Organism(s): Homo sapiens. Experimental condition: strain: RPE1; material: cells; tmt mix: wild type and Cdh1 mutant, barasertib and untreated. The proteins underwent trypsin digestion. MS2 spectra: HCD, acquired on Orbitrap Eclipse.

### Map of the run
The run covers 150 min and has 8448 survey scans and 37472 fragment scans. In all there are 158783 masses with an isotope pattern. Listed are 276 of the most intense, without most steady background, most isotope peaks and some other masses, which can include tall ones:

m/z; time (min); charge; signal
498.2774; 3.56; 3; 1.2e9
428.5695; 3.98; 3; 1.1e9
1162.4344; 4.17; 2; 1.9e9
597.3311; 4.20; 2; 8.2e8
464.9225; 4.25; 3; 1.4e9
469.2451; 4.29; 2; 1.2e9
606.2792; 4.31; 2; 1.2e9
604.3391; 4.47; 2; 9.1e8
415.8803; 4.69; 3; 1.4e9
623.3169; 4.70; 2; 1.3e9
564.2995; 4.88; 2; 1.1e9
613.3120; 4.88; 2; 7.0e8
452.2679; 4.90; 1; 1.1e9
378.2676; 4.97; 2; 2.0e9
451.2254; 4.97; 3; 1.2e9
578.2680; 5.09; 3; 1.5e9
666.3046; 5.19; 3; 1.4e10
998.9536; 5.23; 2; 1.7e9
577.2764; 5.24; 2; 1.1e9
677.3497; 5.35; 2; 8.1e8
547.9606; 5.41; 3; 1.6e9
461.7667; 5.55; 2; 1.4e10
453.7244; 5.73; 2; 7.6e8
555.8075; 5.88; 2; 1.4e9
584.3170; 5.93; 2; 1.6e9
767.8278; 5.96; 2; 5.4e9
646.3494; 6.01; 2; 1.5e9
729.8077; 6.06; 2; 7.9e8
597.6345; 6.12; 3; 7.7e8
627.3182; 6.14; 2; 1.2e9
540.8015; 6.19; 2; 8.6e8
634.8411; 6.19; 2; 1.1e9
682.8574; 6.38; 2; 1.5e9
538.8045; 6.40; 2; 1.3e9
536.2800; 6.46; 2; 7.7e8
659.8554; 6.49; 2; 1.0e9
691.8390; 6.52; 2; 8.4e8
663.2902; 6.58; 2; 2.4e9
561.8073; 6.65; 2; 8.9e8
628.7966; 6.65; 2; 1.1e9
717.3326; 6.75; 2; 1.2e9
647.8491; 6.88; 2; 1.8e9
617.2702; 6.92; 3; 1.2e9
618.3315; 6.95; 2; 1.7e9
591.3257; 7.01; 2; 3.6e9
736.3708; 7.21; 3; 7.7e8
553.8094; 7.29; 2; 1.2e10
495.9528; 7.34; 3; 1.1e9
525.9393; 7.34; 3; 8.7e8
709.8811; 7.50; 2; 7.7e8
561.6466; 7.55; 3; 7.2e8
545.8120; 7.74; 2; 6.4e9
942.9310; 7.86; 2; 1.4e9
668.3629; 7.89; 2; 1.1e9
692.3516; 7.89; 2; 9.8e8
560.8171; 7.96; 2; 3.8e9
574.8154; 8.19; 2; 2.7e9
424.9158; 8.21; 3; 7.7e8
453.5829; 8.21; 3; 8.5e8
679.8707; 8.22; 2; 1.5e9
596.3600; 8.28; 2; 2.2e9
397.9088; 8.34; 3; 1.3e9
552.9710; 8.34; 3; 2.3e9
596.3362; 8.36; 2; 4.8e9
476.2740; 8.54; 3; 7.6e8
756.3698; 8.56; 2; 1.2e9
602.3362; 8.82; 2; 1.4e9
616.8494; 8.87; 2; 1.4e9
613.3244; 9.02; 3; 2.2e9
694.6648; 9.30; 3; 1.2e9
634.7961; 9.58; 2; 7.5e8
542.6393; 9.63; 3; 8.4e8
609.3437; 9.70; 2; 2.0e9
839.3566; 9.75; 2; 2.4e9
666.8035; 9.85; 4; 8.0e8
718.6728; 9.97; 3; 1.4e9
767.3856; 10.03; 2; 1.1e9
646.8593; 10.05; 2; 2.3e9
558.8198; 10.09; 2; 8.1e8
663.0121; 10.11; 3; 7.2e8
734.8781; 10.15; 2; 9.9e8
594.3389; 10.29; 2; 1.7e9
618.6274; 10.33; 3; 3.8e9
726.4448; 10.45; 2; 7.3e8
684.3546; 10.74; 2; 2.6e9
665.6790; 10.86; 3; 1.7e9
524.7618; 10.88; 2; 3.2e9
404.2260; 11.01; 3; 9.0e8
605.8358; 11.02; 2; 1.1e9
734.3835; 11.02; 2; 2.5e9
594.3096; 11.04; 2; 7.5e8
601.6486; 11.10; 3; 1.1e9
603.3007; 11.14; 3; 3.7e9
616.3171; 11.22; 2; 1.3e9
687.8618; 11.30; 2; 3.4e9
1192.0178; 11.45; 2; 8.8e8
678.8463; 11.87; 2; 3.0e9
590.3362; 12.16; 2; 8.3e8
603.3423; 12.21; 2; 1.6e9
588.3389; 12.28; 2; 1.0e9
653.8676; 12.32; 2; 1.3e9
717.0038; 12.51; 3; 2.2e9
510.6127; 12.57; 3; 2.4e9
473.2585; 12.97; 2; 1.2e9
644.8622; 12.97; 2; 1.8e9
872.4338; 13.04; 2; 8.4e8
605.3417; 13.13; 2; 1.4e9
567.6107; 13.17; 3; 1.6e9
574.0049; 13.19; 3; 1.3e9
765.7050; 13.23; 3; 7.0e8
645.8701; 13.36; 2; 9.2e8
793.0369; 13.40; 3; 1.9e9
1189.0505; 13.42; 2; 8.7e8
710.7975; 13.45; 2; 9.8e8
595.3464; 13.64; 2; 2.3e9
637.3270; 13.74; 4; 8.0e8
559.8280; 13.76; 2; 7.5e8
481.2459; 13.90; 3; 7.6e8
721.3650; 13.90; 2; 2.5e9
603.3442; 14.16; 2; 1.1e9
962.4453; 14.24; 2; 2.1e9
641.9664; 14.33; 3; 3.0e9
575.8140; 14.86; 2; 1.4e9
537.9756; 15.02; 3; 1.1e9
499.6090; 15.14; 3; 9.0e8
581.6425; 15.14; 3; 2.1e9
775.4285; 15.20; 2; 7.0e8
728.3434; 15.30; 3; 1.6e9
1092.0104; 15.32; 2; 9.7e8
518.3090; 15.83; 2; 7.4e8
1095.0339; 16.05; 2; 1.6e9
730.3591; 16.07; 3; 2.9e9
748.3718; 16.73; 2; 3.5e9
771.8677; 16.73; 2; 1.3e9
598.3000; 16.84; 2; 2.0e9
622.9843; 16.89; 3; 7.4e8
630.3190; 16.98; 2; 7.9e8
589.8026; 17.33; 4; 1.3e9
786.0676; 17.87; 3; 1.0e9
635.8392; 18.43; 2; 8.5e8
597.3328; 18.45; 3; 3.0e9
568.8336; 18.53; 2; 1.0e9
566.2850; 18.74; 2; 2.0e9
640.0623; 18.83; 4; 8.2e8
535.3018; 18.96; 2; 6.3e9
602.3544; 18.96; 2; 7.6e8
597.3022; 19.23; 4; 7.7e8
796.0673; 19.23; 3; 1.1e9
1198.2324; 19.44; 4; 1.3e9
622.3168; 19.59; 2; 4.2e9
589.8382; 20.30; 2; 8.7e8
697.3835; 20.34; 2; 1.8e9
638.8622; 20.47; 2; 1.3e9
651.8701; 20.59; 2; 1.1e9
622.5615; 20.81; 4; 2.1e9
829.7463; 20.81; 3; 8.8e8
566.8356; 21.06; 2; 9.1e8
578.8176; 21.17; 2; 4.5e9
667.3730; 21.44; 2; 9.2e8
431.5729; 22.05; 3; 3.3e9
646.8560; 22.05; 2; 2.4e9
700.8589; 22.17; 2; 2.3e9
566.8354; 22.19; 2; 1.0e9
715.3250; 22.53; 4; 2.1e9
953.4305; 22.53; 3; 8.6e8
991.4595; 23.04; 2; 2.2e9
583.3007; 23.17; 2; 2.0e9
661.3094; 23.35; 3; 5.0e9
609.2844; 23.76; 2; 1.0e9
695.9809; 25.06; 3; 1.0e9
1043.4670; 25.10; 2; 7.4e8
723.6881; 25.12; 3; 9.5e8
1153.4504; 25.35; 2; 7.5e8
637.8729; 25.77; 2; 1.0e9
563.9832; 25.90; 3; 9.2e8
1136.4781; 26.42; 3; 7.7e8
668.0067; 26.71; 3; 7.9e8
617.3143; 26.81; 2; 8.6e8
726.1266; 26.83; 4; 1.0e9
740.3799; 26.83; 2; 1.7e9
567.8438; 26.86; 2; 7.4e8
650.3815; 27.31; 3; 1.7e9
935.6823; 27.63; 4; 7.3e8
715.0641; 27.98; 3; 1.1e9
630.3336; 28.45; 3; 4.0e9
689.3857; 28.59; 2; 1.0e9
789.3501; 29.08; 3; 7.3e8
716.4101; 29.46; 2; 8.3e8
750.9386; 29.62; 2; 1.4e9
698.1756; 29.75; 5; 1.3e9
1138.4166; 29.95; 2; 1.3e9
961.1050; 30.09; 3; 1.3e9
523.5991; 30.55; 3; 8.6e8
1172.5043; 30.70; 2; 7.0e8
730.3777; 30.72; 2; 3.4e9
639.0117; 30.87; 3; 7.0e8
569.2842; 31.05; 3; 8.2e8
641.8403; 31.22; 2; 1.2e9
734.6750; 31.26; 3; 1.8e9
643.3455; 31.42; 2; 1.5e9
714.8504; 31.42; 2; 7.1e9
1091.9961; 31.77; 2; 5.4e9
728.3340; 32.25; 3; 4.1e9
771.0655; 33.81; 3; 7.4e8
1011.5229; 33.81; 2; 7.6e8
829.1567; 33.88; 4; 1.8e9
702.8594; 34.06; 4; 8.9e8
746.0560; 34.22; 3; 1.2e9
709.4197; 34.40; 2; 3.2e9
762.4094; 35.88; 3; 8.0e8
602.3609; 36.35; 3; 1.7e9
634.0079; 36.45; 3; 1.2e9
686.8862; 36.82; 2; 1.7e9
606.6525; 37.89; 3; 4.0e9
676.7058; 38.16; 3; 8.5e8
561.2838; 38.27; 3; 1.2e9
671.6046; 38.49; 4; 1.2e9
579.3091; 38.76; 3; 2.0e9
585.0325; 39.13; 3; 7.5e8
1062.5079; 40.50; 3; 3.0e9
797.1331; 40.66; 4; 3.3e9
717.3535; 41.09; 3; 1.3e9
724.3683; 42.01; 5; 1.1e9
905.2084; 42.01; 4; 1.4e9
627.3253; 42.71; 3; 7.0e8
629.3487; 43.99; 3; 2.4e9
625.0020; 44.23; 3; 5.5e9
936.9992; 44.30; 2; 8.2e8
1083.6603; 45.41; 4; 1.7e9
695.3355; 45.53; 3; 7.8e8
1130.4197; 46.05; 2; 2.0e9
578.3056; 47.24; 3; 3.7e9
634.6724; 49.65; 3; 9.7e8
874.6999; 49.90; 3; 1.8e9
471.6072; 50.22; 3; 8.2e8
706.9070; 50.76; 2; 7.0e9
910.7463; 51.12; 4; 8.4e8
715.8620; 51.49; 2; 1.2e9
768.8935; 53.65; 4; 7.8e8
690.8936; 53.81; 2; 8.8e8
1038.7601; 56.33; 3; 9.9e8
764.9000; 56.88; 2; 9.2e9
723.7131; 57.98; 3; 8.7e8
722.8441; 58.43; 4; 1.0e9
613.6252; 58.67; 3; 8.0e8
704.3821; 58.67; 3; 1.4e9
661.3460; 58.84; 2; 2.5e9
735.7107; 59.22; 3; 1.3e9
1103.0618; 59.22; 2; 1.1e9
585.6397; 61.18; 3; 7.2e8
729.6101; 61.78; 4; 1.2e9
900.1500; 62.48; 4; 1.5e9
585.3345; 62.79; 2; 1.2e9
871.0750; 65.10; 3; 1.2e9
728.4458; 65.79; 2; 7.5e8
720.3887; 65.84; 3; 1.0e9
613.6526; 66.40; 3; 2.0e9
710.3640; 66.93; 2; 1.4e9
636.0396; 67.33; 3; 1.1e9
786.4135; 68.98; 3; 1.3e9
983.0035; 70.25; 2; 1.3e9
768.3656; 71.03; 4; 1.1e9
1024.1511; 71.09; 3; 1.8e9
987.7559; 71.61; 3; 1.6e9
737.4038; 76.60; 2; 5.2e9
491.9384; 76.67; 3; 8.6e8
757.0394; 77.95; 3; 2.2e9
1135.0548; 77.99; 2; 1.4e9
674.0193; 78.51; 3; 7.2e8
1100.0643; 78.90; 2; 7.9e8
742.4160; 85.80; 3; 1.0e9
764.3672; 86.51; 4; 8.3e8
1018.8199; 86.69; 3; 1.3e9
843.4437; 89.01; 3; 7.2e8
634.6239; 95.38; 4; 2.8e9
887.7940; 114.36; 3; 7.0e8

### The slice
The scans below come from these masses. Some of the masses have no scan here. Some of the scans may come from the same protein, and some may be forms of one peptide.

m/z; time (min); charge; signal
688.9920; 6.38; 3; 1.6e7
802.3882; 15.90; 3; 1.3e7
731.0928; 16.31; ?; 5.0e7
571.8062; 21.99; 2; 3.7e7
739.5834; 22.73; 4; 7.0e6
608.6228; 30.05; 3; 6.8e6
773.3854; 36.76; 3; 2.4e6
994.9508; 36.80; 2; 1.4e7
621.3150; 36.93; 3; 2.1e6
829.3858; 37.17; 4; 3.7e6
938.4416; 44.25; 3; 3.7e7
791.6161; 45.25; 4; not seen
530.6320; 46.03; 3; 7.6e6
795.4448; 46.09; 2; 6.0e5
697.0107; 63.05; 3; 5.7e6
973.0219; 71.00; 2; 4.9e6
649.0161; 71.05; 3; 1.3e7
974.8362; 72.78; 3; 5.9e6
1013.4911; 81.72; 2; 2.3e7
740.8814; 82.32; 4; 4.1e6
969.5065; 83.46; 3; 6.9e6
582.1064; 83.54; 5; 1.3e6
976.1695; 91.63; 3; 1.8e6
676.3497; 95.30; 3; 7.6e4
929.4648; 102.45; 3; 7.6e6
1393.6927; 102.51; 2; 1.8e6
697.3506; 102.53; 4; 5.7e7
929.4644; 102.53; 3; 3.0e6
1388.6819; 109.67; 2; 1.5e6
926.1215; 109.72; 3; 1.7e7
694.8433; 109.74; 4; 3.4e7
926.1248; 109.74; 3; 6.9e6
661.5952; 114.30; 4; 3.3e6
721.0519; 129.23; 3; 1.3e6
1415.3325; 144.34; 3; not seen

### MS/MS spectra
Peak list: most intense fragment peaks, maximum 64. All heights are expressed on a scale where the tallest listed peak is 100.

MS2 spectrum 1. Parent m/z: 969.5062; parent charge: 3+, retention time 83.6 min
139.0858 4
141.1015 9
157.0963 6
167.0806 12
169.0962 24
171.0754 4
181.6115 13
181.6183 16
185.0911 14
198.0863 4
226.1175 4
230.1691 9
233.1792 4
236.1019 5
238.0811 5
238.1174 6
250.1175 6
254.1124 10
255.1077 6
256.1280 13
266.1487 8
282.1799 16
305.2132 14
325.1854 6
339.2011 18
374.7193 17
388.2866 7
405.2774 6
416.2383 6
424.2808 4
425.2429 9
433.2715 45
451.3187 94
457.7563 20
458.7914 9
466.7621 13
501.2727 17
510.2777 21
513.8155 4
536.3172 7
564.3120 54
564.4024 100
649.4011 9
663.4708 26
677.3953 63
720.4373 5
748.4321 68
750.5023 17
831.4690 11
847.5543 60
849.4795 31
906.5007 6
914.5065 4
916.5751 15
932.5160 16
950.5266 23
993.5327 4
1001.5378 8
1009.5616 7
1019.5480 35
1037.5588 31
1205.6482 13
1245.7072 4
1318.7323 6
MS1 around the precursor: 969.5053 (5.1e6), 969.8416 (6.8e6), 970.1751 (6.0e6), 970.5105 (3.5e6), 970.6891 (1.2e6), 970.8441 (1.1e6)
Plausible peptides:
1) [+304.2071]-QMLATTSPALMNGSGQS[+79.9663]PSVLK[+304.2071] (confidence 98%)
Source protein: Dedicator of cytokinesis protein 9 (DOCK9, Q9BZ29)
Annotation: 141.1015 int. PA-CO; 157.0963 int. SP-CO; 167.0806 int. SP-H2O; 169.0962 int. PA; 185.0911 int. SP; 238.1174 int. SPA-H2O; 256.1280 int. SPA; 282.1799 int. PAL; 305.2132 cleaved tag; 405.2774 a1; 424.2808 y5++; 433.2715 b1; 451.3187 y1; 458.7914 y6-H3PO4++; 536.3172 a2; 564.3120 b2; 564.4024 y2; 649.4011 a3; 663.4708 y3; 677.3953 b3; 720.4373 a4; 748.4321 b4; 750.5023 y4; 831.4690 b5-H2O; 847.5543 y5; 849.4795 b5; 916.5751 y6-H3PO4; 932.5160 b6-H2O; 950.5266 b6; 1009.5616 a7; 1019.5480 b7-H2O; 1037.5588 b7; 1205.6482 b9; 1245.7072 y10-H3PO4; 1318.7323 b10

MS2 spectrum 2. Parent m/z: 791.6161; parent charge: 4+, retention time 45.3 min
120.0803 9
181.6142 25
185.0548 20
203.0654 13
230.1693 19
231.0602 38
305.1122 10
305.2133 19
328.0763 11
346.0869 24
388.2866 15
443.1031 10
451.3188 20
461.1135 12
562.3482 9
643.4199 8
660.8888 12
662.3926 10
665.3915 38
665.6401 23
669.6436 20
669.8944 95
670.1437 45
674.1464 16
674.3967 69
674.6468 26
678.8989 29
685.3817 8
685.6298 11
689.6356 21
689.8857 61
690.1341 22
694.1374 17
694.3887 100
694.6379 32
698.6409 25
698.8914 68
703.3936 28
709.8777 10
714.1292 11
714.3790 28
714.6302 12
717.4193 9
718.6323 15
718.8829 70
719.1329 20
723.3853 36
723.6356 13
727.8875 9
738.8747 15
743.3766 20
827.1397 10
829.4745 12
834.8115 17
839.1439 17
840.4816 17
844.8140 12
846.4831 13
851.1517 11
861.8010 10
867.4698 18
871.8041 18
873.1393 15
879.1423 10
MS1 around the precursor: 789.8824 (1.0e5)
Plausible peptides: unknown

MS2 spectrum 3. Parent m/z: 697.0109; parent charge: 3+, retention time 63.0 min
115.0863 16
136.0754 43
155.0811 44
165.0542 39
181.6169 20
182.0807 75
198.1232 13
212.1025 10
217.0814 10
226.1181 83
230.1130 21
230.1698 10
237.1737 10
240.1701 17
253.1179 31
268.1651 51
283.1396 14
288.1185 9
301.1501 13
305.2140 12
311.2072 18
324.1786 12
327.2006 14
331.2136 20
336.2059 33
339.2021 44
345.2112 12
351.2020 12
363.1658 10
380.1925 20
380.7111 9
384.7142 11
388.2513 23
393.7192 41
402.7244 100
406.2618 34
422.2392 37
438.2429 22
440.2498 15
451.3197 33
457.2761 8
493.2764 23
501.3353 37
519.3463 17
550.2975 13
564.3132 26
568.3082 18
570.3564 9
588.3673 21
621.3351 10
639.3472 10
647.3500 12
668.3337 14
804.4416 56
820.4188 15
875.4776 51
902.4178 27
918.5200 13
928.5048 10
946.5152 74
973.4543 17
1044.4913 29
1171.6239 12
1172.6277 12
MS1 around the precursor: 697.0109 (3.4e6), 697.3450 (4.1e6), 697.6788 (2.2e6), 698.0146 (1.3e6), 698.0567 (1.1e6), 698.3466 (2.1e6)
Plausible peptides:
1) [+304.2071]-TLS[+79.9663]TDAAPQPGLATQAY (confidence 70%)
2) [+304.2071]-TLST[+79.9663]DAAPQPGLATQAY (confidence 30%)
Same sequence; the site is what is uncertain.
Source protein: CXADR-like membrane protein (CLMP, Q9H6B4)
Annotation (top candidate): 136.0754 Imm-Y; 182.0807 y1; 253.1179 y2; 268.1651 int. PGL; 283.1396 int. QPG; 288.1185 int. TDA; 301.1501 int. ATQ; 305.2140 cleaved tag; 339.2021 int. PGLA; 363.1658 y3-H2O; 380.1925 int. PQPG; 406.2618 b1; 440.2498 int. PGLAT; 493.2764 int. PQPGL; 501.3353 b2-H2O; 519.3463 b2; 564.3132 int. PQPGLA; 568.3082 int. PGLATQ; 588.3673 b3-H3PO4; 668.3337 b3-H2O; 804.4416 b5-H3PO4; 820.4188 y8; 875.4776 b6-H3PO4; 902.4178 b5; 946.5152 b7-H3PO4; 973.4543 b6; 1044.4913 b7; 1171.6239 b9-H3PO4; 1172.6277 b9-H3PO4 isotope

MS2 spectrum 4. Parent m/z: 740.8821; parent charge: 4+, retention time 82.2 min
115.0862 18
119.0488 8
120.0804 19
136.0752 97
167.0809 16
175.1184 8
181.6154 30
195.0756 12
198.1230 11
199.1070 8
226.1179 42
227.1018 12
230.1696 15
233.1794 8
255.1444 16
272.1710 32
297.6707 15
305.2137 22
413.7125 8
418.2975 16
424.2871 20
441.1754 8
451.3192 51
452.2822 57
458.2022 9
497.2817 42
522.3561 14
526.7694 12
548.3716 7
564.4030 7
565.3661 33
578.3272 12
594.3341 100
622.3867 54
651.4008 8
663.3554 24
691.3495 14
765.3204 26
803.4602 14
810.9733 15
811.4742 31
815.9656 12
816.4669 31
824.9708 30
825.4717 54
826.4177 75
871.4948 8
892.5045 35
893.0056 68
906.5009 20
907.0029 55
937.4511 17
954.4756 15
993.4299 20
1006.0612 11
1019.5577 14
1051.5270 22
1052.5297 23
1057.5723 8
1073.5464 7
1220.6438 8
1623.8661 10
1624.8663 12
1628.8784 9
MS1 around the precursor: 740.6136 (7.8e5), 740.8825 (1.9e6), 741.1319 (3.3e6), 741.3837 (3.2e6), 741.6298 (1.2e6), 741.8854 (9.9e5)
Plausible peptides: no reliable match

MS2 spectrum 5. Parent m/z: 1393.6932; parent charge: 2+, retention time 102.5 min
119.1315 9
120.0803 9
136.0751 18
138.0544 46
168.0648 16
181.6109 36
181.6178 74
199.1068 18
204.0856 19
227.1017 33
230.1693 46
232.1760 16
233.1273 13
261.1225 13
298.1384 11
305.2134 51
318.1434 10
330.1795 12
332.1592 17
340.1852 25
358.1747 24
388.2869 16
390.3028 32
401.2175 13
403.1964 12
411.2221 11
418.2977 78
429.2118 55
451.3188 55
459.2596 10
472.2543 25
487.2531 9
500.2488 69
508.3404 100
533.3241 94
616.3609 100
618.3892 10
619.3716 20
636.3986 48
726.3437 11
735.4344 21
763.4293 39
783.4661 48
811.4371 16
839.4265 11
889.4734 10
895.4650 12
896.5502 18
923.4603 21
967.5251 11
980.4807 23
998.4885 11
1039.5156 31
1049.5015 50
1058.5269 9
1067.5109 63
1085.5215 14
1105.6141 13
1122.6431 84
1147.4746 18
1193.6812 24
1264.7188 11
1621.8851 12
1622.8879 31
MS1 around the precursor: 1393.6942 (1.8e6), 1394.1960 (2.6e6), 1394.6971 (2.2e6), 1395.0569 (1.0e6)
Plausible peptides:
1) [+304.2071]-LDT[+79.9663]FC[+57.0215]GSPPYAAPELFQGK[+304.2071] (confidence 99%)
Source protein: Serine/threonine-protein kinase MARK2 (MARK2, Q7KZI7) (or a close relative)
Annotation: 120.0803 Imm-F; 136.0751 Imm-Y; 199.1068 int. PE-CO; 227.1017 int. PE; 233.1273 int. PY-CO; 261.1225 int. PY; 298.1384 int. APE; 305.2134 cleaved tag; 332.1592 int. PYA; 340.1852 int. PEL; 358.1747 int. PPY; 390.3028 a1; 403.1964 int. PYAA; 411.2221 int. APEL; 418.2977 b1; 429.2118 int. PPYA; 451.3188 y1; 487.2531 int. PELF; 500.2488 int. PPYAA; 508.3404 y2; 533.3241 b2; 616.3609 b3-H3PO4; 618.3892 y3-H2O; 619.3716 y3-NH3; 636.3986 y3; 763.4293 b4-H3PO4; 783.4661 y4; 896.5502 y5; 923.4603 b5-H3PO4; 980.4807 b6-H3PO4; 1067.5109 b7-H3PO4; 1105.6141 y7-NH3; 1122.6431 y7; 1147.4746 b7-H2O; 1193.6812 y8; 1264.7188 y9; 1621.8851 y12

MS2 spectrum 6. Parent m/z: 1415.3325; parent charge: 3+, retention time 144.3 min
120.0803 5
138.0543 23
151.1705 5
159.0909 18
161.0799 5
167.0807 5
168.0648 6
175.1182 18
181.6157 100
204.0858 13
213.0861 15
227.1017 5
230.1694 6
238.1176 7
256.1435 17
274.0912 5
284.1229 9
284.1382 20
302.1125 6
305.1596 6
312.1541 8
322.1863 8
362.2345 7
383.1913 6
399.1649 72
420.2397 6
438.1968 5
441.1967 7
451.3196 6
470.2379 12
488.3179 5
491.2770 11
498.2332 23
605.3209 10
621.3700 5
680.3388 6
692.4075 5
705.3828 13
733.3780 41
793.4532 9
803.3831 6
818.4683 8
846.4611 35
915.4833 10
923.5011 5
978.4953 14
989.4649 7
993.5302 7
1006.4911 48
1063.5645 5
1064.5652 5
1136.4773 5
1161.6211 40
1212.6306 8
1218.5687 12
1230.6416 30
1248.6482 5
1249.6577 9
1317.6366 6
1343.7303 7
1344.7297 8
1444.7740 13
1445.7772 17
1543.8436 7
Plausible peptides: no peptide assigned

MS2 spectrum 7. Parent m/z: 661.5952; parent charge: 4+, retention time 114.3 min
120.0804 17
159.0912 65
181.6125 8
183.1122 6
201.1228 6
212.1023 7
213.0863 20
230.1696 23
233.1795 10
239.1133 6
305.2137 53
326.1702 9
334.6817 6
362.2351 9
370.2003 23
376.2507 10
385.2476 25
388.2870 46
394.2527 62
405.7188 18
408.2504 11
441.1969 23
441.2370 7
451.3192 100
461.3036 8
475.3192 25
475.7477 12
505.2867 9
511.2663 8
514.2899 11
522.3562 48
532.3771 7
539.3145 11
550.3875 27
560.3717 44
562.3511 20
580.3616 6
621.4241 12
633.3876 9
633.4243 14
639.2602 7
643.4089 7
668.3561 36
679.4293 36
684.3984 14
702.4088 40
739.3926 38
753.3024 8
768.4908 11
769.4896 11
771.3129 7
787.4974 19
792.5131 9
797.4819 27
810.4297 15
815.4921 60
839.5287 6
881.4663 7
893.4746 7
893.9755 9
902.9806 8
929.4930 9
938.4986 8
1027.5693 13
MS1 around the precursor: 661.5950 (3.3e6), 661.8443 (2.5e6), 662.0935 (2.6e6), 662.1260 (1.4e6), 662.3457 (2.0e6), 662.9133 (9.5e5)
Plausible peptides:
1) [+304.2071]-AYEAFRQAC[+57.0215]M[+15.9949]DRDSAVK[+304.2071] picked at isotope +1 (confidence 70%)
2) something unlisted (confidence 30%)
Source protein: TRAF family member-associated NF-kappa-B activator (TANK, Q92844), if the peptide is right
Annotation: 120.0804 Imm-F; 305.2137 cleaved tag; 376.2507 b1; 451.3192 y1; 532.3771 y2-H2O; 539.3145 b2; 550.3875 y2; 621.4241 y3; 668.3561 b3; 739.3926 b4

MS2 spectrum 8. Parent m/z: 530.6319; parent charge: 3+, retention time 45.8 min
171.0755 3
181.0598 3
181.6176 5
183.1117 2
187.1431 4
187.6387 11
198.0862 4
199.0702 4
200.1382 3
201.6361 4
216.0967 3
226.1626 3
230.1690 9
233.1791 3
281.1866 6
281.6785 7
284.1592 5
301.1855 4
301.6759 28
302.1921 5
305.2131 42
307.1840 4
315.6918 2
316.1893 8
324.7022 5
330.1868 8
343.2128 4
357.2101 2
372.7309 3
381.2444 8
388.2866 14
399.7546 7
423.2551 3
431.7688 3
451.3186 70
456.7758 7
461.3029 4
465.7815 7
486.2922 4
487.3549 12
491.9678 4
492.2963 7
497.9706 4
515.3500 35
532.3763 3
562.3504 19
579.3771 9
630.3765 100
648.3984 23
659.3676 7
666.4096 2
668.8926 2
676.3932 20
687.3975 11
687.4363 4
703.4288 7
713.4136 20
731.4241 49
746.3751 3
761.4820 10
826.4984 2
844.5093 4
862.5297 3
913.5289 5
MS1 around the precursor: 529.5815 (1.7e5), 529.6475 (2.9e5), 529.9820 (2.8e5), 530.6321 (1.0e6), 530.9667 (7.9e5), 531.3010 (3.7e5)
Plausible peptides:
1) [+304.2071]-PLDTIS[+79.9663]QK[+304.2071] (confidence 99%)
Source protein: Brefeldin A-inhibited guanine nucleotide-exchange protein 1 (ARFGEF1, Q9Y6D6)
Annotation: 226.1626 y1++; 281.6785 y2-NH3++; 305.2131 cleaved tag; 324.7022 y3-H3PO4++; 381.2444 y4-H3PO4++; 431.7688 y5-H3PO4++; 451.3186 y1; 487.3549 a2; 497.9706 precursor-H3PO4+++; 515.3500 b2; 562.3504 y2-NH3; 579.3771 y2; 630.3765 b3; 648.3984 y3-H3PO4; 703.4288 a4; 713.4136 b4-H2O; 731.4241 b4; 746.3751 y3; 761.4820 y4-H3PO4; 826.4984 b5-H2O; 844.5093 b5; 862.5297 y5-H3PO4; 913.5289 b6-H3PO4

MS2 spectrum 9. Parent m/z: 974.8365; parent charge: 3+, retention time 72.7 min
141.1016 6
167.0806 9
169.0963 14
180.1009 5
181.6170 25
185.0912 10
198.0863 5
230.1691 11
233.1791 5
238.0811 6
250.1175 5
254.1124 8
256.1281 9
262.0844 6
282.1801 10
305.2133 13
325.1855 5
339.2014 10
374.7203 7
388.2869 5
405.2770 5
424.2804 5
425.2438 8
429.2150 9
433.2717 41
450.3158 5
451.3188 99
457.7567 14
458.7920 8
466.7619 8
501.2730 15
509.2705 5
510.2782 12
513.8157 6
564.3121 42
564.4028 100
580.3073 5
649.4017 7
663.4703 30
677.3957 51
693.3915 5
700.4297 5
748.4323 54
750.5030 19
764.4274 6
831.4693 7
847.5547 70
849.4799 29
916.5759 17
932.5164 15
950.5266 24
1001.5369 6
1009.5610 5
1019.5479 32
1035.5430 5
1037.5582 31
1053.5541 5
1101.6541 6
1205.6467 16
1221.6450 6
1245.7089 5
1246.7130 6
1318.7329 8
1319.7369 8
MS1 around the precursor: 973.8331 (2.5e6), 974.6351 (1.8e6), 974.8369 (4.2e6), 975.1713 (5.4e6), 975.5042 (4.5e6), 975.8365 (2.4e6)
Compared with scan 1, the neutral mass is about 15.99 Da heavier. Shared peaks include that scan's b9, b10, y1, y2, y3, y4, y5 and y5++.
Plausible peptides:
1) [+304.2071]-QMLATTSPALM[+15.9949]NGSGQS[+79.9663]PSVLK[+304.2071] (confidence 99%)
Source protein: Dedicator of cytokinesis protein 9 (DOCK9, Q9BZ29)
Annotation: 141.1016 int. PA-CO; 167.0806 int. SP-H2O; 169.0963 int. PA; 185.0912 int. SP; 256.1281 int. SPA; 262.0844 int. M[+15.9949]N; 282.1801 int. PAL; 305.2133 cleaved tag; 405.2770 a1; 424.2804 y5++; 429.2150 int. PALM[+15.9949]; 433.2717 b1; 451.3188 y1; 458.7920 y6-H3PO4++; 564.3121 b2; 564.4028 y2; 649.4017 a3; 663.4703 y3; 677.3957 b3; 748.4323 b4; 750.5030 y4; 831.4693 b5-H2O; 847.5547 y5; 849.4799 b5; 916.5759 y6-H3PO4; 932.5164 b6-H2O; 950.5266 b6; 1009.5610 a7; 1019.5479 b7-H2O; 1037.5582 b7; 1101.6541 y8-H3PO4; 1205.6467 b9; 1245.7089 y10-H3PO4; 1246.7130 y10-H3PO4 isotope; 1318.7329 b10; 1319.7369 b10 isotope

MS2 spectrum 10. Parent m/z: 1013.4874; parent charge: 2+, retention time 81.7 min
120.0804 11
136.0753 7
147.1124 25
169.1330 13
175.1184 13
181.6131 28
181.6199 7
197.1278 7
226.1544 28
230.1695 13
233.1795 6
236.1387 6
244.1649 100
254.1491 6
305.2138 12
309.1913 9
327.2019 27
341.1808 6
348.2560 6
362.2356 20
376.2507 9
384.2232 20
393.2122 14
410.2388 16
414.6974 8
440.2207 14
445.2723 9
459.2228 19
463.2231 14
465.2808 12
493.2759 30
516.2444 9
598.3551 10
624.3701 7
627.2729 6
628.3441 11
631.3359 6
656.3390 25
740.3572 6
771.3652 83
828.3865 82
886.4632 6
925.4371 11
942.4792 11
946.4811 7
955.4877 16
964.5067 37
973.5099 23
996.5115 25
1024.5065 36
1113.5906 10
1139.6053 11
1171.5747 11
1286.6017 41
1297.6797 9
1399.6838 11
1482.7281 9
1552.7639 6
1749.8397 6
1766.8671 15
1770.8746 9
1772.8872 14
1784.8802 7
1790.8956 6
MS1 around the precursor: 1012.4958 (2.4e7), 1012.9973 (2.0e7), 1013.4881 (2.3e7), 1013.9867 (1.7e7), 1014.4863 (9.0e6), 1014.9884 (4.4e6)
Plausible peptides:
1) [+304.2071]-ADVT[+79.9663]EWRQC[+57.0215]HLAR (confidence 25%)
2) something unlisted (confidence 75%)
Source protein: Melanotransferrin (MELTF, P08582), if the peptide is right
Annotation: 175.1184 y1; 305.2138 cleaved tag; 348.2560 a1; 376.2507 b1; 656.3390 y5; 771.3652 b4; 964.5067 precursor-H3PO4++; 1552.7639 y12-H3PO4

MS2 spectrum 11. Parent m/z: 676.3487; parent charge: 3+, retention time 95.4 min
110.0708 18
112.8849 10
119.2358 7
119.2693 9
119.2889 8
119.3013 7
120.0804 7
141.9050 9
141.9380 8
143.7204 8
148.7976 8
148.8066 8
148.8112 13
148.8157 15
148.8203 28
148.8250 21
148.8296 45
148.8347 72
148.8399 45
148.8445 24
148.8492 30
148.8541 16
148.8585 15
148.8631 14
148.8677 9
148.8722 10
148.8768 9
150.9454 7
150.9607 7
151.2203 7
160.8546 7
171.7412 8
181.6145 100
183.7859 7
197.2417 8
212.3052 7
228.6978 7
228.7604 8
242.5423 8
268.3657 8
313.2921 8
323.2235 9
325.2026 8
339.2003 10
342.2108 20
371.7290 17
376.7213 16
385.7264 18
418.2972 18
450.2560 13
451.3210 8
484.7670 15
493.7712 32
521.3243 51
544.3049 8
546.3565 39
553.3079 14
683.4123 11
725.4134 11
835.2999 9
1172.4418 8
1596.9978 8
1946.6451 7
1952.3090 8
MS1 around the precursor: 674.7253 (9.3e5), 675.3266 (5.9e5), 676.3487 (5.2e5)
Plausible peptides: unidentified

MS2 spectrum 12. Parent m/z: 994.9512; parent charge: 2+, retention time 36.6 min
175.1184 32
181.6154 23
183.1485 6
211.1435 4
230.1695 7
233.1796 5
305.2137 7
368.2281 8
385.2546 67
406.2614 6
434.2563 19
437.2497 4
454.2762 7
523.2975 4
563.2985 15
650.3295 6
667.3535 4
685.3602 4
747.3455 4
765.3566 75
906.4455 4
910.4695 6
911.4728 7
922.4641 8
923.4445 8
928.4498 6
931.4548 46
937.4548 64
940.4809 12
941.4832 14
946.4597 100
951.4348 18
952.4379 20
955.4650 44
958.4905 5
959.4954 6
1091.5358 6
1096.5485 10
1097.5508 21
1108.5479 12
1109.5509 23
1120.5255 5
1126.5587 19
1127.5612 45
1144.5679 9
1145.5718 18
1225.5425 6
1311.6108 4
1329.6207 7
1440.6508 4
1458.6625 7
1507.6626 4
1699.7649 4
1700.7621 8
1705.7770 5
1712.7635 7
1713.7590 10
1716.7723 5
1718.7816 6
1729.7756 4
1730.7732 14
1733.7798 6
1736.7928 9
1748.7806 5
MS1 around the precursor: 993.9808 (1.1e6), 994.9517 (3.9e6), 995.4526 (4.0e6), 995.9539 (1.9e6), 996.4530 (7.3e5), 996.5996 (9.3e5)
Plausible peptides:
1) [+304.2071]-EESDWPASGSSS[+79.9663]PLR (confidence 95%)
Source protein: PHD finger protein 23 (PHF23, Q9BUL5)
Annotation: 175.1184 y1; 305.2137 cleaved tag; 368.2281 y3-NH3; 385.2546 y3; 406.2614 a1; 434.2563 b1; 454.2762 y4-H3PO4; 563.2985 b2; 650.3295 b3; 685.3602 y7-H3PO4; 747.3455 b4-H2O; 765.3566 b4; 923.4445 a5; 940.4809 y10-H3PO4; 941.4832 y10-H3PO4 isotope; 951.4348 b5; 952.4379 b5 isotope; 1126.5587 y11-H3PO4

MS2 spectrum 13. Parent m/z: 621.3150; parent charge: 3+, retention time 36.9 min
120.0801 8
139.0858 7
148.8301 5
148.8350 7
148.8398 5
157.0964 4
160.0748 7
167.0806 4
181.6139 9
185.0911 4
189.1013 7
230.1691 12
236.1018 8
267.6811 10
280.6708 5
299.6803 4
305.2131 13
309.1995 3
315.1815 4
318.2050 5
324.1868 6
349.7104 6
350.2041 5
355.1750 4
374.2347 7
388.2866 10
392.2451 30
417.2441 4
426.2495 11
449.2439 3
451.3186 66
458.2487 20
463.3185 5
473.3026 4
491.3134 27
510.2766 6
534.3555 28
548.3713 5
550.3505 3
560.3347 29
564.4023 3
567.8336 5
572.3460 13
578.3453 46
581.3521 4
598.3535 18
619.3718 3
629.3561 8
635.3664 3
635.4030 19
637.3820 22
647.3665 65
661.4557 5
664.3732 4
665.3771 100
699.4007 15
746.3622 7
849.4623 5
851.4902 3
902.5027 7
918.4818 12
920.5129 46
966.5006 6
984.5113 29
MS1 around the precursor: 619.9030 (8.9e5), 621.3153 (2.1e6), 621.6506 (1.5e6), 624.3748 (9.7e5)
Plausible peptides:
1) [+304.2071]-SVSSPSS[+79.9663]FTM[+15.9949]K[+304.2071] (confidence 95%)
Source protein: Receptor-type tyrosine-protein phosphatase mu (PTPRM, P28827)
Annotation: 120.0801 Imm-F; 157.0964 int. SP-CO; 167.0806 int. SP-H2O; 185.0911 int. SP; 267.6811 y2-CH4SO++; 299.6803 y2++; 305.2131 cleaved tag; 318.2050 y3-CH4SO++; 350.2041 y3++; 392.2451 b1; 451.3186 y1; 458.2487 y5-H3PO4++; 463.3185 a2; 473.3026 b2-H2O; 491.3134 b2; 534.3555 y2-CH4SO; 550.3505 a3; 560.3347 b3-H2O; 578.3453 b3; 598.3535 y2; 635.4030 y3-CH4SO; 637.3820 a4; 647.3665 b4-H2O; 665.3771 b4; 699.4007 y3; 849.4623 b6; 918.4818 b7-H3PO4

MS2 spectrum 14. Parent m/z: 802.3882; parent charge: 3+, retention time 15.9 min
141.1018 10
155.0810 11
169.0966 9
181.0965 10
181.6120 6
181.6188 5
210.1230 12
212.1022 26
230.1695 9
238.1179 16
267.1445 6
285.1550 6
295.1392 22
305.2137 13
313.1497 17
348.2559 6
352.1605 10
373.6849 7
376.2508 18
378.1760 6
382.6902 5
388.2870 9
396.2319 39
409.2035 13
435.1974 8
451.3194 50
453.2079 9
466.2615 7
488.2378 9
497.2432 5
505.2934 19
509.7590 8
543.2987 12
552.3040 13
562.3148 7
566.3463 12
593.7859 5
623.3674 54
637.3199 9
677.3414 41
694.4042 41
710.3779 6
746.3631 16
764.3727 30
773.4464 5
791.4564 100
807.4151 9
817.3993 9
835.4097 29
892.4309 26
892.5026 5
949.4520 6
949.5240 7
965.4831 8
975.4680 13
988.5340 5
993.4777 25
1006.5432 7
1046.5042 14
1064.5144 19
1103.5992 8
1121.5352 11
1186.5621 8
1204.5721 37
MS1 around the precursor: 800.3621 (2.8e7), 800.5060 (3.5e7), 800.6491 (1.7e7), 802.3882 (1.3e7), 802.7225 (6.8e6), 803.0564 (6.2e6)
Plausible peptides:
1) [+304.2071]-AEGDSAGTAGT[+79.9663]PGGTPAGDK[+304.2071] (confidence 99%)
Source protein: SWI/SNF-related matrix-associated actin-dependent regulator of chromatin subfamily D member 2 (SMARCD2, Q92925)
Annotation: 141.1018 int. PA-CO; 155.0810 int. PG; 169.0966 int. PA; 212.1022 int. PGG; 305.2137 cleaved tag; 313.1497 int. PGGT; 348.2559 a1; 376.2508 b1; 396.2319 y5++; 451.3194 y1; 466.2615 y7-H2O++; 505.2934 b2; 543.2987 y9-H2O++; 552.3040 y9++; 562.3148 b3; 566.3463 y2; 623.3674 y3; 677.3414 b4; 694.4042 y4; 746.3631 b5-H2O; 764.3727 b5; 773.4464 y5-H2O; 791.4564 y5; 807.4151 a6; 817.3993 b6-H2O; 835.4097 b6; 892.4309 b7; 892.5026 y6; 949.5240 y7; 965.4831 a8; 975.4680 b8-H2O; 988.5340 y8-H2O; 993.4777 b8; 1006.5432 y8; 1046.5042 b9-H2O; 1064.5144 b9; 1103.5992 y9; 1121.5352 b10; 1204.5721 b11-H3PO4

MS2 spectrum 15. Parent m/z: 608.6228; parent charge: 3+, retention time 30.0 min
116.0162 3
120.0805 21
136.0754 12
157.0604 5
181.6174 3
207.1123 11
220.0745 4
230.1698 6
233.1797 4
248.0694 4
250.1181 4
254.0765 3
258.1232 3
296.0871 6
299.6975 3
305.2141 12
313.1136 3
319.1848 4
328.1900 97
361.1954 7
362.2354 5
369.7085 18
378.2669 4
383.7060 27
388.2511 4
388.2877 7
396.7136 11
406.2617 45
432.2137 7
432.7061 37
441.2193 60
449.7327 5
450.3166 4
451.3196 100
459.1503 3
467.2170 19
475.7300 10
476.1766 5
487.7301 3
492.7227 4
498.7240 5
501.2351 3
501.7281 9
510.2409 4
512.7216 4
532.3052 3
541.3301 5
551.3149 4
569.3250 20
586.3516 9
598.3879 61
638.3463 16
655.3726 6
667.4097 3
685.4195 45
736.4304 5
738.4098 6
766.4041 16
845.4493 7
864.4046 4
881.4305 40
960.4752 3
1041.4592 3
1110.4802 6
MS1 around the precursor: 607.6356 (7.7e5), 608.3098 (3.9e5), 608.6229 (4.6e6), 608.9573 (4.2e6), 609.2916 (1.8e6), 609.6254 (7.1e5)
Plausible peptides:
1) [+304.2071]-TYS[+79.9663]QDC[+57.0215]SFK[+304.2071] (confidence 99%)
Source protein: Protein polybromo-1 (PBRM1, Q86U86)
Annotation: 120.0805 Imm-F; 136.0754 Imm-Y; 220.0745 int. C[+57.0215]S-CO; 248.0694 int. C[+57.0215]S; 299.6975 y2++; 305.2141 cleaved tag; 378.2669 a1; 406.2617 b1; 451.3196 y1; 541.3301 a2; 551.3149 b2-H2O; 569.3250 b2; 598.3879 y2; 638.3463 b3-H3PO4; 667.4097 y3-H2O; 685.4195 y3; 766.4041 b4-H3PO4; 845.4493 y4; 881.4305 b5-H3PO4; 960.4752 y5; 1041.4592 b6-H3PO4

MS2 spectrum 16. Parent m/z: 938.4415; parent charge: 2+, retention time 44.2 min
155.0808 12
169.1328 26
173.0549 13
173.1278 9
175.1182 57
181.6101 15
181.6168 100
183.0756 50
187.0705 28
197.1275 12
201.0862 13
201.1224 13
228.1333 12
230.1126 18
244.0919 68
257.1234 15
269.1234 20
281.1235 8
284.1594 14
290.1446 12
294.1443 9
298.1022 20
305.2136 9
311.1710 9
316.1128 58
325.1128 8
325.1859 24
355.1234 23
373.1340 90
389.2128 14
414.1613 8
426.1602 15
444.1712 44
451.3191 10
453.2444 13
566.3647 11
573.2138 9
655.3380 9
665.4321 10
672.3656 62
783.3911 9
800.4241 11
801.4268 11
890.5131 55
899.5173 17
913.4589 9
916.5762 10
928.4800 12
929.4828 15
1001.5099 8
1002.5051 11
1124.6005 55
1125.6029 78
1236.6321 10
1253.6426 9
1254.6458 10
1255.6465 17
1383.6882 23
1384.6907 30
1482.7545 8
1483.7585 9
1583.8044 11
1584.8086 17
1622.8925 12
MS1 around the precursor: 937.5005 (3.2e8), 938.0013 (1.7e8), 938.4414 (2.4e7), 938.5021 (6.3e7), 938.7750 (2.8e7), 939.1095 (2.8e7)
Plausible peptides: unassigned

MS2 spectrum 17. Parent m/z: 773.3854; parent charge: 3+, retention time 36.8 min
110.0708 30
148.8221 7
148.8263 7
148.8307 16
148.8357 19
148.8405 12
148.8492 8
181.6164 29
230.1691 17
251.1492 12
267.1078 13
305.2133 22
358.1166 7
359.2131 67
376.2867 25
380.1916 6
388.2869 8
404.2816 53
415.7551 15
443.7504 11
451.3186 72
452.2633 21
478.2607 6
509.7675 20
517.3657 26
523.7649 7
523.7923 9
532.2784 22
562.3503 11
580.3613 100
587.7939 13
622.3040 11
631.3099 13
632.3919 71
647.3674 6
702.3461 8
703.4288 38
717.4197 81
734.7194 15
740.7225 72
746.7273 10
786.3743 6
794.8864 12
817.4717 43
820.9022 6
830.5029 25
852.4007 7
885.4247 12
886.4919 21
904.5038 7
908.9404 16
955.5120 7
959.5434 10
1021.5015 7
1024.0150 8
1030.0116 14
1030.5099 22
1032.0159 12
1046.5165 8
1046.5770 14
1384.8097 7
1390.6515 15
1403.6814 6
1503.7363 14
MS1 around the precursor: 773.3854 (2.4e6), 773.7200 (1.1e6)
Plausible peptides:
1) [+304.2071]-VLDANS[+79.9663]C[+57.0215]QSELHEK[+304.2071] (confidence 99%)
Source protein: Serine/threonine-protein kinase MARK2 (MARK2, Q7KZI7)
Annotation: 110.0708 Imm-H; 251.1492 int. LH; 267.1078 int. HE; 305.2133 cleaved tag; 359.2131 y3++; 376.2867 a1; 380.1916 int. ELH; 404.2816 b1; 415.7551 y4++; 451.3186 y1; 517.3657 b2; 523.7923 y6++; 562.3503 y2-H2O; 580.3613 y2; 632.3919 b3; 702.3461 y9-H3PO4++; 703.4288 b4; 717.4197 y3; 740.7225 precursor-H3PO4+++; 794.8864 y11-H3PO4++; 817.4717 b5; 820.9022 b12-H3PO4++; 830.5029 y4; 852.4007 y12-H3PO4++; 885.4247 b13-H3PO4++; 886.4919 b6-H3PO4; 908.9404 y13-H3PO4++; 959.5434 y5; 1046.5165 b7-H3PO4; 1046.5770 y6; 1390.6515 b10-H3PO4; 1403.6814 y9-H3PO4; 1503.7363 b11-H3PO4

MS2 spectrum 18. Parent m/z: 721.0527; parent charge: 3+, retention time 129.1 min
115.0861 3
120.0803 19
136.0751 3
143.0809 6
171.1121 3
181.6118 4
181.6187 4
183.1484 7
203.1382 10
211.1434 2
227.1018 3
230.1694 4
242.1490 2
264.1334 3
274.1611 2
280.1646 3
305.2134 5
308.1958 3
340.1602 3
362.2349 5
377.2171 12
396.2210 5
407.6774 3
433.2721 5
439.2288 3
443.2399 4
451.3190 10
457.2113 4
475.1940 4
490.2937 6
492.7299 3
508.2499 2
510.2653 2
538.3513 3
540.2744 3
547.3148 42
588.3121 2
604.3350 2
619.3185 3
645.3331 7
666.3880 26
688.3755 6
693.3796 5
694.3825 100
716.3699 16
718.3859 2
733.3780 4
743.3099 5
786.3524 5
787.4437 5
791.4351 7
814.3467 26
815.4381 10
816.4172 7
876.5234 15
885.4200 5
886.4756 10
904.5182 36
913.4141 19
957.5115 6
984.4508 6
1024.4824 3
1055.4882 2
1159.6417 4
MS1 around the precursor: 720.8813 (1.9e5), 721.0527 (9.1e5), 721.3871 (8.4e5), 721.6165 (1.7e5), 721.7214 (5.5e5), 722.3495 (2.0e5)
Plausible peptides:
1) [+304.2071]-GAGGFPLPPLS[+79.9663]PGGGAVAAAL (confidence 90%)
Source protein: SWI/SNF-related matrix-associated actin-dependent regulator of chromatin subfamily D member 2 (SMARCD2, Q92925)
Annotation: 115.0861 int. AA-CO; 120.0803 Imm-F; 143.0809 int. AA; 171.1121 int. AV; 183.1484 int. PL-CO; 203.1382 y2; 211.1434 int. PL; 242.1490 int. AVA; 305.2134 cleaved tag; 308.1958 int. PLP; 340.1602 int. PGGGA; 362.2349 b1; 433.2721 b2; 439.2288 int. PGGGAV; 475.1940 int. PPLS[+79.9663]; 490.2937 b3; 547.3148 b4; 666.3880 a5; 694.3825 b5; 791.4351 b6; 876.5234 a7; 904.5182 b7; 1159.6417 y14-H3PO4

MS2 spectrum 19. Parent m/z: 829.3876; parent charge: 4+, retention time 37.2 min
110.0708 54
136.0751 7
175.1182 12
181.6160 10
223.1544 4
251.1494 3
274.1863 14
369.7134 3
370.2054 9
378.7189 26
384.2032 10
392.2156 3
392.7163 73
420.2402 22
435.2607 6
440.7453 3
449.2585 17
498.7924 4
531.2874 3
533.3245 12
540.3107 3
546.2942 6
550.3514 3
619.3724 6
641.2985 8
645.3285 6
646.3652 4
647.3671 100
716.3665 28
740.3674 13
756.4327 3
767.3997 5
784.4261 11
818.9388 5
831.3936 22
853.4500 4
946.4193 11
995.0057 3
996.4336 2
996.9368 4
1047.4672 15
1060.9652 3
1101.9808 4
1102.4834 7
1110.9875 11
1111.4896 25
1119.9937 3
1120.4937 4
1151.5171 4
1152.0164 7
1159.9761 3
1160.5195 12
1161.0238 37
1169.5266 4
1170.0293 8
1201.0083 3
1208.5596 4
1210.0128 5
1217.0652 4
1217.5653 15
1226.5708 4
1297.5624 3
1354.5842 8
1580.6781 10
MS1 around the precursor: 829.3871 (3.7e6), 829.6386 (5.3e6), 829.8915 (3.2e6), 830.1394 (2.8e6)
Plausible peptides:
1) [+304.2071]-DINHLVTQGRES[+79.9663]PEGSYTDDANQEVR (confidence 70%)
2) [+304.2071]-DINHLVT[+79.9663]QGRESPEGSYTDDANQEVR (confidence 25%)
Same sequence; the site is what is uncertain.
Source protein: Formin-binding protein 1-like (FNBP1L, Q5T0N5)
Annotation (top candidate): 110.0708 Imm-H; 136.0751 Imm-Y; 175.1182 y1; 223.1544 int. HL-CO; 251.1494 int. HL; 274.1863 y2; 384.2032 b4-NH3++; 392.7163 b4++; 420.2402 b1; 440.7453 b5-NH3++; 449.2585 b5++; 498.7924 b6++; 531.2874 y4; 533.3245 b2; 540.3107 b7-H2O++; 619.3724 a3; 645.3285 y5; 647.3671 b3; 716.3665 y6; 756.4327 a4; 767.3997 b4-NH3; 784.4261 b4; 818.9388 b12-H3PO4++; 831.3936 y7; 946.4193 y8; 996.4336 y18-H3PO4++; 996.9368 y18-H3PO4++ isotope; 1047.4672 y9; 1110.9875 y20-H3PO4++; 1111.4896 y20-H3PO4++ isotope; 1159.9761 y20++; 1160.5195 y21-H3PO4++; 1201.0083 y21-NH3++; 1217.0652 y22-H3PO4++; 1297.5624 y11; 1354.5842 y12; 1580.6781 y14

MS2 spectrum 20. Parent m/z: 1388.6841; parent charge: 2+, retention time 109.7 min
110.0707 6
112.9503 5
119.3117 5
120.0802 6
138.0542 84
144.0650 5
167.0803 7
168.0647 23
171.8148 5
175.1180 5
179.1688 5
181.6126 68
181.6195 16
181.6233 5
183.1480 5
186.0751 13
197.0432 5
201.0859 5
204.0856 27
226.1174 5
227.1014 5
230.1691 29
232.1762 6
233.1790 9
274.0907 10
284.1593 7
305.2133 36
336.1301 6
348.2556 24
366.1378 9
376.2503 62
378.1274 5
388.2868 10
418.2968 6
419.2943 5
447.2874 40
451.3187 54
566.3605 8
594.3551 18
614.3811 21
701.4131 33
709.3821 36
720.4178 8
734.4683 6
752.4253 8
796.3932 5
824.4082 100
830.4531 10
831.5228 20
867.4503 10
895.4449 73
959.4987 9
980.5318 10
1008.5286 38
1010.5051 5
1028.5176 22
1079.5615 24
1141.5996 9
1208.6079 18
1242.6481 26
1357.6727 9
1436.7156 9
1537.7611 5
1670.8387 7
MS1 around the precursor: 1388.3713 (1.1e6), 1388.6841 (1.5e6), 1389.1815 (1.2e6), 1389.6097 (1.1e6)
Plausible peptides:
1) [+304.2071]-AAFDDAIAELDTLS[+79.9663]EESYK[+304.2071] (confidence 99%)
Source protein: 14-3-3 protein epsilon (YWHAE, P62258)
Annotation: 120.0802 Imm-F; 201.0859 int. AE; 305.2133 cleaved tag; 348.2556 a1; 376.2503 b1; 378.1274 int. FDD; 419.2943 a2; 447.2874 b2; 451.3187 y1; 566.3605 a3; 594.3551 b3; 614.3811 y2; 701.4131 y3; 709.3821 b4; 824.4082 b5; 830.4531 y4; 867.4503 a6; 895.4449 b6; 959.4987 y5; 980.5318 a7; 1008.5286 b7; 1028.5176 y6-H3PO4; 1079.5615 b8; 1141.5996 y7-H3PO4; 1208.6079 b9; 1242.6481 y8-H3PO4; 1357.6727 y9-H3PO4; 1436.7156 b11; 1537.7611 b12; 1670.8387 y12-H3PO4

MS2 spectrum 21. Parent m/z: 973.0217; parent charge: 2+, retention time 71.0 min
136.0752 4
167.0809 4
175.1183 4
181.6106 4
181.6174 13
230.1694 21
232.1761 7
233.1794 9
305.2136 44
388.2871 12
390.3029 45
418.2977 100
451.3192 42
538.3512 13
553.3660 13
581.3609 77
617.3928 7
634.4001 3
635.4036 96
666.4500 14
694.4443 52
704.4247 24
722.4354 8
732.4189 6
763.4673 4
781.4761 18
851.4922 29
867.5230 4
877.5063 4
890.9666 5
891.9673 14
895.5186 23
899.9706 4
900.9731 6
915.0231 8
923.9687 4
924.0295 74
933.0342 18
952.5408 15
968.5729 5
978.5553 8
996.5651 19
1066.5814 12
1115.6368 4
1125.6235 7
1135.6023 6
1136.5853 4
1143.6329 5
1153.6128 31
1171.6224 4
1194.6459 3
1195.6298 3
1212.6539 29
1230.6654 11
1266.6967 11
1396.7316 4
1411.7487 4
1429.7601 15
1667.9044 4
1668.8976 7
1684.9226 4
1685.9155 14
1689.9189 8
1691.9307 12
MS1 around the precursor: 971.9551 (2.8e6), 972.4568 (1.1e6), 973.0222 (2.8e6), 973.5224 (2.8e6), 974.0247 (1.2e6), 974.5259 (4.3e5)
Plausible peptides:
1) [+304.2071]-IYISNTFS[+79.9663]PSK[+304.2071] (confidence 99%)
Source protein: SWI/SNF-related matrix-associated actin-dependent regulator of chromatin subfamily D member 2 (SMARCD2, Q92925)
Annotation: 136.0752 Imm-Y; 305.2136 cleaved tag; 390.3029 a1; 418.2977 b1; 451.3192 y1; 538.3512 y2; 553.3660 a2; 581.3609 b2; 617.3928 y3-H2O; 635.4036 y3; 666.4500 a3; 694.4443 b3; 704.4247 y4-H3PO4; 763.4673 b4-H2O; 781.4761 b4; 851.4922 y5-H3PO4; 867.5230 a5; 877.5063 b5-H2O; 895.5186 b5; 924.0295 precursor-H3PO4++; 952.5408 y6-H3PO4; 968.5729 a6; 978.5553 b6-H2O; 996.5651 b6; 1066.5814 y7-H3PO4; 1115.6368 a7; 1125.6235 b7-H2O; 1143.6329 b7; 1153.6128 y8-H3PO4; 1212.6539 b8-H3PO4; 1266.6967 y9-H3PO4; 1396.7316 b10-H3PO4; 1429.7601 y10-H3PO4

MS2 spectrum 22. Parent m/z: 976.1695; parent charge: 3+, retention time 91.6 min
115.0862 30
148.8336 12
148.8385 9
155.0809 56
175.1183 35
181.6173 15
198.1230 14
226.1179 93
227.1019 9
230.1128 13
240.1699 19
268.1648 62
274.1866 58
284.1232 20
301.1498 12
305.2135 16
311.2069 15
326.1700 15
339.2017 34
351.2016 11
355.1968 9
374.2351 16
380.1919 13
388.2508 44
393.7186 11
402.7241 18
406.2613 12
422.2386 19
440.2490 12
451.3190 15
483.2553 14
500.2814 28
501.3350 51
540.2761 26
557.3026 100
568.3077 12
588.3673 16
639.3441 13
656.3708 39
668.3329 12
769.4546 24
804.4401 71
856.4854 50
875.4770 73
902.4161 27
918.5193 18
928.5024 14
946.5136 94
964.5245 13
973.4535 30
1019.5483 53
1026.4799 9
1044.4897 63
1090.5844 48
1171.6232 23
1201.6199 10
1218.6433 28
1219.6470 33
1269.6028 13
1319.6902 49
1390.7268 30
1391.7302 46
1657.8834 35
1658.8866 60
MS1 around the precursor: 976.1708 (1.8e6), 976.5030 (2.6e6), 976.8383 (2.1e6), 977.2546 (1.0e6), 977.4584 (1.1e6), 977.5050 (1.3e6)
Plausible peptides:
1) [+304.2071]-T[+79.9663]LSTDAAPQPGLATQAYSLVGPEVR (confidence 80%)
2) [+304.2071]-TLS[+79.9663]TDAAPQPGLATQAYSLVGPEVR (confidence 20%)
Same sequence; the site is what is uncertain.
Source protein: CXADR-like membrane protein (CLMP, Q9H6B4)
Annotation (top candidate): 155.0809 int. PG; 175.1183 y1; 198.1230 int. PQ-CO; 226.1179 int. PQ; 227.1019 int. PE; 230.1128 int. TQ; 268.1648 int. PGL; 274.1866 y2; 284.1232 int. GPE; 301.1498 int. ATQ; 305.2135 cleaved tag; 326.1700 int. PEV; 339.2017 int. PGLA; 380.1919 int. PQPG; 440.2490 int. PGLAT; 483.2553 y4-NH3; 500.2814 y4; 501.3350 b2-H3PO4; 540.2761 y5-NH3; 557.3026 y5; 568.3077 int. PGLATQ; 588.3673 b3-H3PO4; 639.3441 y6-NH3; 656.3708 y6; 668.3329 b3-H2O; 769.4546 y7; 804.4401 b5-H3PO4; 856.4854 y8; 875.4770 b6-H3PO4; 902.4161 b5; 946.5136 b7-H3PO4; 973.4535 b6; 1019.5483 y9; 1026.4799 b7-H2O; 1044.4897 b7; 1090.5844 y10; 1171.6232 b9-H3PO4; 1201.6199 y11-NH3; 1218.6433 y11; 1219.6470 y11 isotope; 1269.6028 b9; 1319.6902 y12; 1390.7268 y13; 1391.7302 y13 isotope; 1657.8834 y16; 1658.8866 y16 isotope

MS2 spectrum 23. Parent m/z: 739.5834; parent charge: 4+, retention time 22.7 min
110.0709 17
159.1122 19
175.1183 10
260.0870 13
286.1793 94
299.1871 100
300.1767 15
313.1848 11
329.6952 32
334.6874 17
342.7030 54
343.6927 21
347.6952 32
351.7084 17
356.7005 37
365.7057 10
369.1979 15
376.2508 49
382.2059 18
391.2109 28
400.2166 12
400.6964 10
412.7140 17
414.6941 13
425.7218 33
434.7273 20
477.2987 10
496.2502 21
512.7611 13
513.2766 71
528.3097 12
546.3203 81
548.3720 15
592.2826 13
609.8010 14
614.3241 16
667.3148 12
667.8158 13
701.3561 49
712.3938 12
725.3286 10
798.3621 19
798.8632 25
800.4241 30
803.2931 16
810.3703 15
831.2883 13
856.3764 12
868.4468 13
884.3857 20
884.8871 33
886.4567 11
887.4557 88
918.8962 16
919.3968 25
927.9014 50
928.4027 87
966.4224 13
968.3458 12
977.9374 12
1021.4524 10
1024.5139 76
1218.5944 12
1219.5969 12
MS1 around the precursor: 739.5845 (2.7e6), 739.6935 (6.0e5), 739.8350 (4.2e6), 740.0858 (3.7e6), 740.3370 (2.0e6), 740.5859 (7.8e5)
Plausible peptides:
1) [+304.2071]-ATS[+79.9663]PSSSVSGDFDDGHHSVSTPGPSR (confidence 99%)
Source protein: Protein polybromo-1 (PBRM1, Q86U86)
Annotation: 110.0709 Imm-H; 175.1183 y1; 260.0870 int. SGD; 376.2508 b1; 477.2987 b2; 496.2502 y5-NH3; 512.7611 y10++; 513.2766 y5; 546.3203 b3-H3PO4; 609.8010 y12++; 614.3241 y6; 667.3148 y13++; 667.8158 y13++ isotope; 701.3561 y7; 798.3621 y15++; 798.8632 y15++ isotope; 800.4241 y8; 810.3703 b5-H2O; 884.3857 y17++; 884.8871 y17++ isotope; 887.4557 y9; 918.8962 y18-H2O++; 919.3968 y18-NH3++; 927.9014 y18++; 928.4027 y18++ isotope; 1024.5139 y10; 1218.5944 y12; 1219.5969 y12 isotope

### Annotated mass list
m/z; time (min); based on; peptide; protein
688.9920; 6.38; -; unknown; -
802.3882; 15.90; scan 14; [+304.2071]-AEGDSAGTAGT[+79.9663]PGGTPAGDK[+304.2071]; SMARCD2
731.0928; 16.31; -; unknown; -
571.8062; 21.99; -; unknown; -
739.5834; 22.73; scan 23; [+304.2071]-ATS[+79.9663]PSSSVSGDFDDGHHSVSTPGPSR; PBRM1
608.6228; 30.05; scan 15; [+304.2071]-TYS[+79.9663]QDC[+57.0215]SFK[+304.2071]; PBRM1
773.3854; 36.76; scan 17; [+304.2071]-VLDANS[+79.9663]C[+57.0215]QSELHEK[+304.2071]; MARK2
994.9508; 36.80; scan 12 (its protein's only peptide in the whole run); [+304.2071]-EESDWPASGSSS[+79.9663]PLR; PHF23 (rests on one peptide)
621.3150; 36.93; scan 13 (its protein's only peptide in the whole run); [+304.2071]-SVSSPSS[+79.9663]FTM[+15.9949]K[+304.2071]; PTPRM (rests on one peptide)
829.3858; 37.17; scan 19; [+304.2071]-DINHLVTQGRES[+79.9663]PEGSYTDDANQEVR (site uncertain); FNBP1L
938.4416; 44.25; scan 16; unknown; -
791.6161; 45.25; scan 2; unknown; -
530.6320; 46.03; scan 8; [+304.2071]-PLDTIS[+79.9663]QK[+304.2071]; ARFGEF1
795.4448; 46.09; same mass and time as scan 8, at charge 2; [+304.2071]-PLDTIS[+79.9663]QK[+304.2071]; ARFGEF1
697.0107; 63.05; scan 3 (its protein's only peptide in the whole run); [+304.2071]-TLS[+79.9663]TDAAPQPGLATQAY (site uncertain); CLMP (rests on one peptide)
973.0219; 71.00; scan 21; [+304.2071]-IYISNTFS[+79.9663]PSK[+304.2071]; SMARCD2
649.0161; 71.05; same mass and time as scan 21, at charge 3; [+304.2071]-IYISNTFS[+79.9663]PSK[+304.2071]; SMARCD2
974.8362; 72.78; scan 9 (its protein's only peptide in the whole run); [+304.2071]-QMLATTSPALM[+15.9949]NGSGQS[+79.9663]PSVLK[+304.2071]; DOCK9 (rests on one peptide)
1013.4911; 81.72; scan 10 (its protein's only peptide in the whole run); [+304.2071]-ADVT[+79.9663]EWRQC[+57.0215]HLAR (only a guess); MELTF, if the peptide is right (rests on one peptide)
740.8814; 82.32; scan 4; unknown; -
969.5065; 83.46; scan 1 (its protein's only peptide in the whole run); [+304.2071]-QMLATTSPALMNGSGQS[+79.9663]PSVLK[+304.2071]; DOCK9 (rests on one peptide)
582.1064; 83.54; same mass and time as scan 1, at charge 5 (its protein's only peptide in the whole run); [+304.2071]-QMLATTSPALMNGSGQS[+79.9663]PSVLK[+304.2071]; DOCK9 (rests on one peptide)
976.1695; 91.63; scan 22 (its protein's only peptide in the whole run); [+304.2071]-T[+79.9663]LSTDAAPQPGLATQAYSLVGPEVR (site uncertain); CLMP (rests on one peptide)
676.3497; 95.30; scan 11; unknown; -
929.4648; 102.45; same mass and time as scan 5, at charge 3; [+304.2071]-LDT[+79.9663]FC[+57.0215]GSPPYAAPELFQGK[+304.2071]; MARK2 (or a close relative)
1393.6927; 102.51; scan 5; [+304.2071]-LDT[+79.9663]FC[+57.0215]GSPPYAAPELFQGK[+304.2071]; MARK2 (or a close relative)
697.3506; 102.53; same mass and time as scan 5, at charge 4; [+304.2071]-LDT[+79.9663]FC[+57.0215]GSPPYAAPELFQGK[+304.2071]; MARK2 (or a close relative)
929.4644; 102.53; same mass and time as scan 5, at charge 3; [+304.2071]-LDT[+79.9663]FC[+57.0215]GSPPYAAPELFQGK[+304.2071]; MARK2 (or a close relative)
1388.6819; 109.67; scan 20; [+304.2071]-AAFDDAIAELDTLS[+79.9663]EESYK[+304.2071]; YWHAE
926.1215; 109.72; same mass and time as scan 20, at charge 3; [+304.2071]-AAFDDAIAELDTLS[+79.9663]EESYK[+304.2071]; YWHAE
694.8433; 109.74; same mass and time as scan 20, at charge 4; [+304.2071]-AAFDDAIAELDTLS[+79.9663]EESYK[+304.2071]; YWHAE
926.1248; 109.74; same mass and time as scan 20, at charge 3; [+304.2071]-AAFDDAIAELDTLS[+79.9663]EESYK[+304.2071]; YWHAE
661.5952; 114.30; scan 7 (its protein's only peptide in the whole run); [+304.2071]-AYEAFRQAC[+57.0215]M[+15.9949]DRDSAVK[+304.2071] picked at isotope +1 (uncertain); TANK, if the peptide is right (rests on one peptide)
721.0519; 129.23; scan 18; [+304.2071]-GAGGFPLPPLS[+79.9663]PGGGAVAAAL; SMARCD2
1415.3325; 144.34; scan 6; unknown; -

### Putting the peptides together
- Scans 3 and 22: 2 peptides of CXADR-like membrane protein (CLMP, Q9H6B4). These scans cover residues 317-341 of its 373 residues.
- Scans 5 and 17: 2 peptides of Serine/threonine-protein kinase MARK2 (MARK2, Q7KZI7). These scans cover residues 206-224 and 717-730 of its 788 residues. 1 of the peptides could also come from a close relative.
- Scans 14, 18 and 21: 3 peptides of SWI/SNF-related matrix-associated actin-dependent regulator of chromatin subfamily D member 2 (SMARCD2, Q92925). These scans cover residues 5-25 and 196-226 of its 531 residues.
- Scans 15 and 23: 2 peptides of Protein polybromo-1 (PBRM1, Q86U86). These scans cover residues 8-33 and 946-954 of its 1689 residues.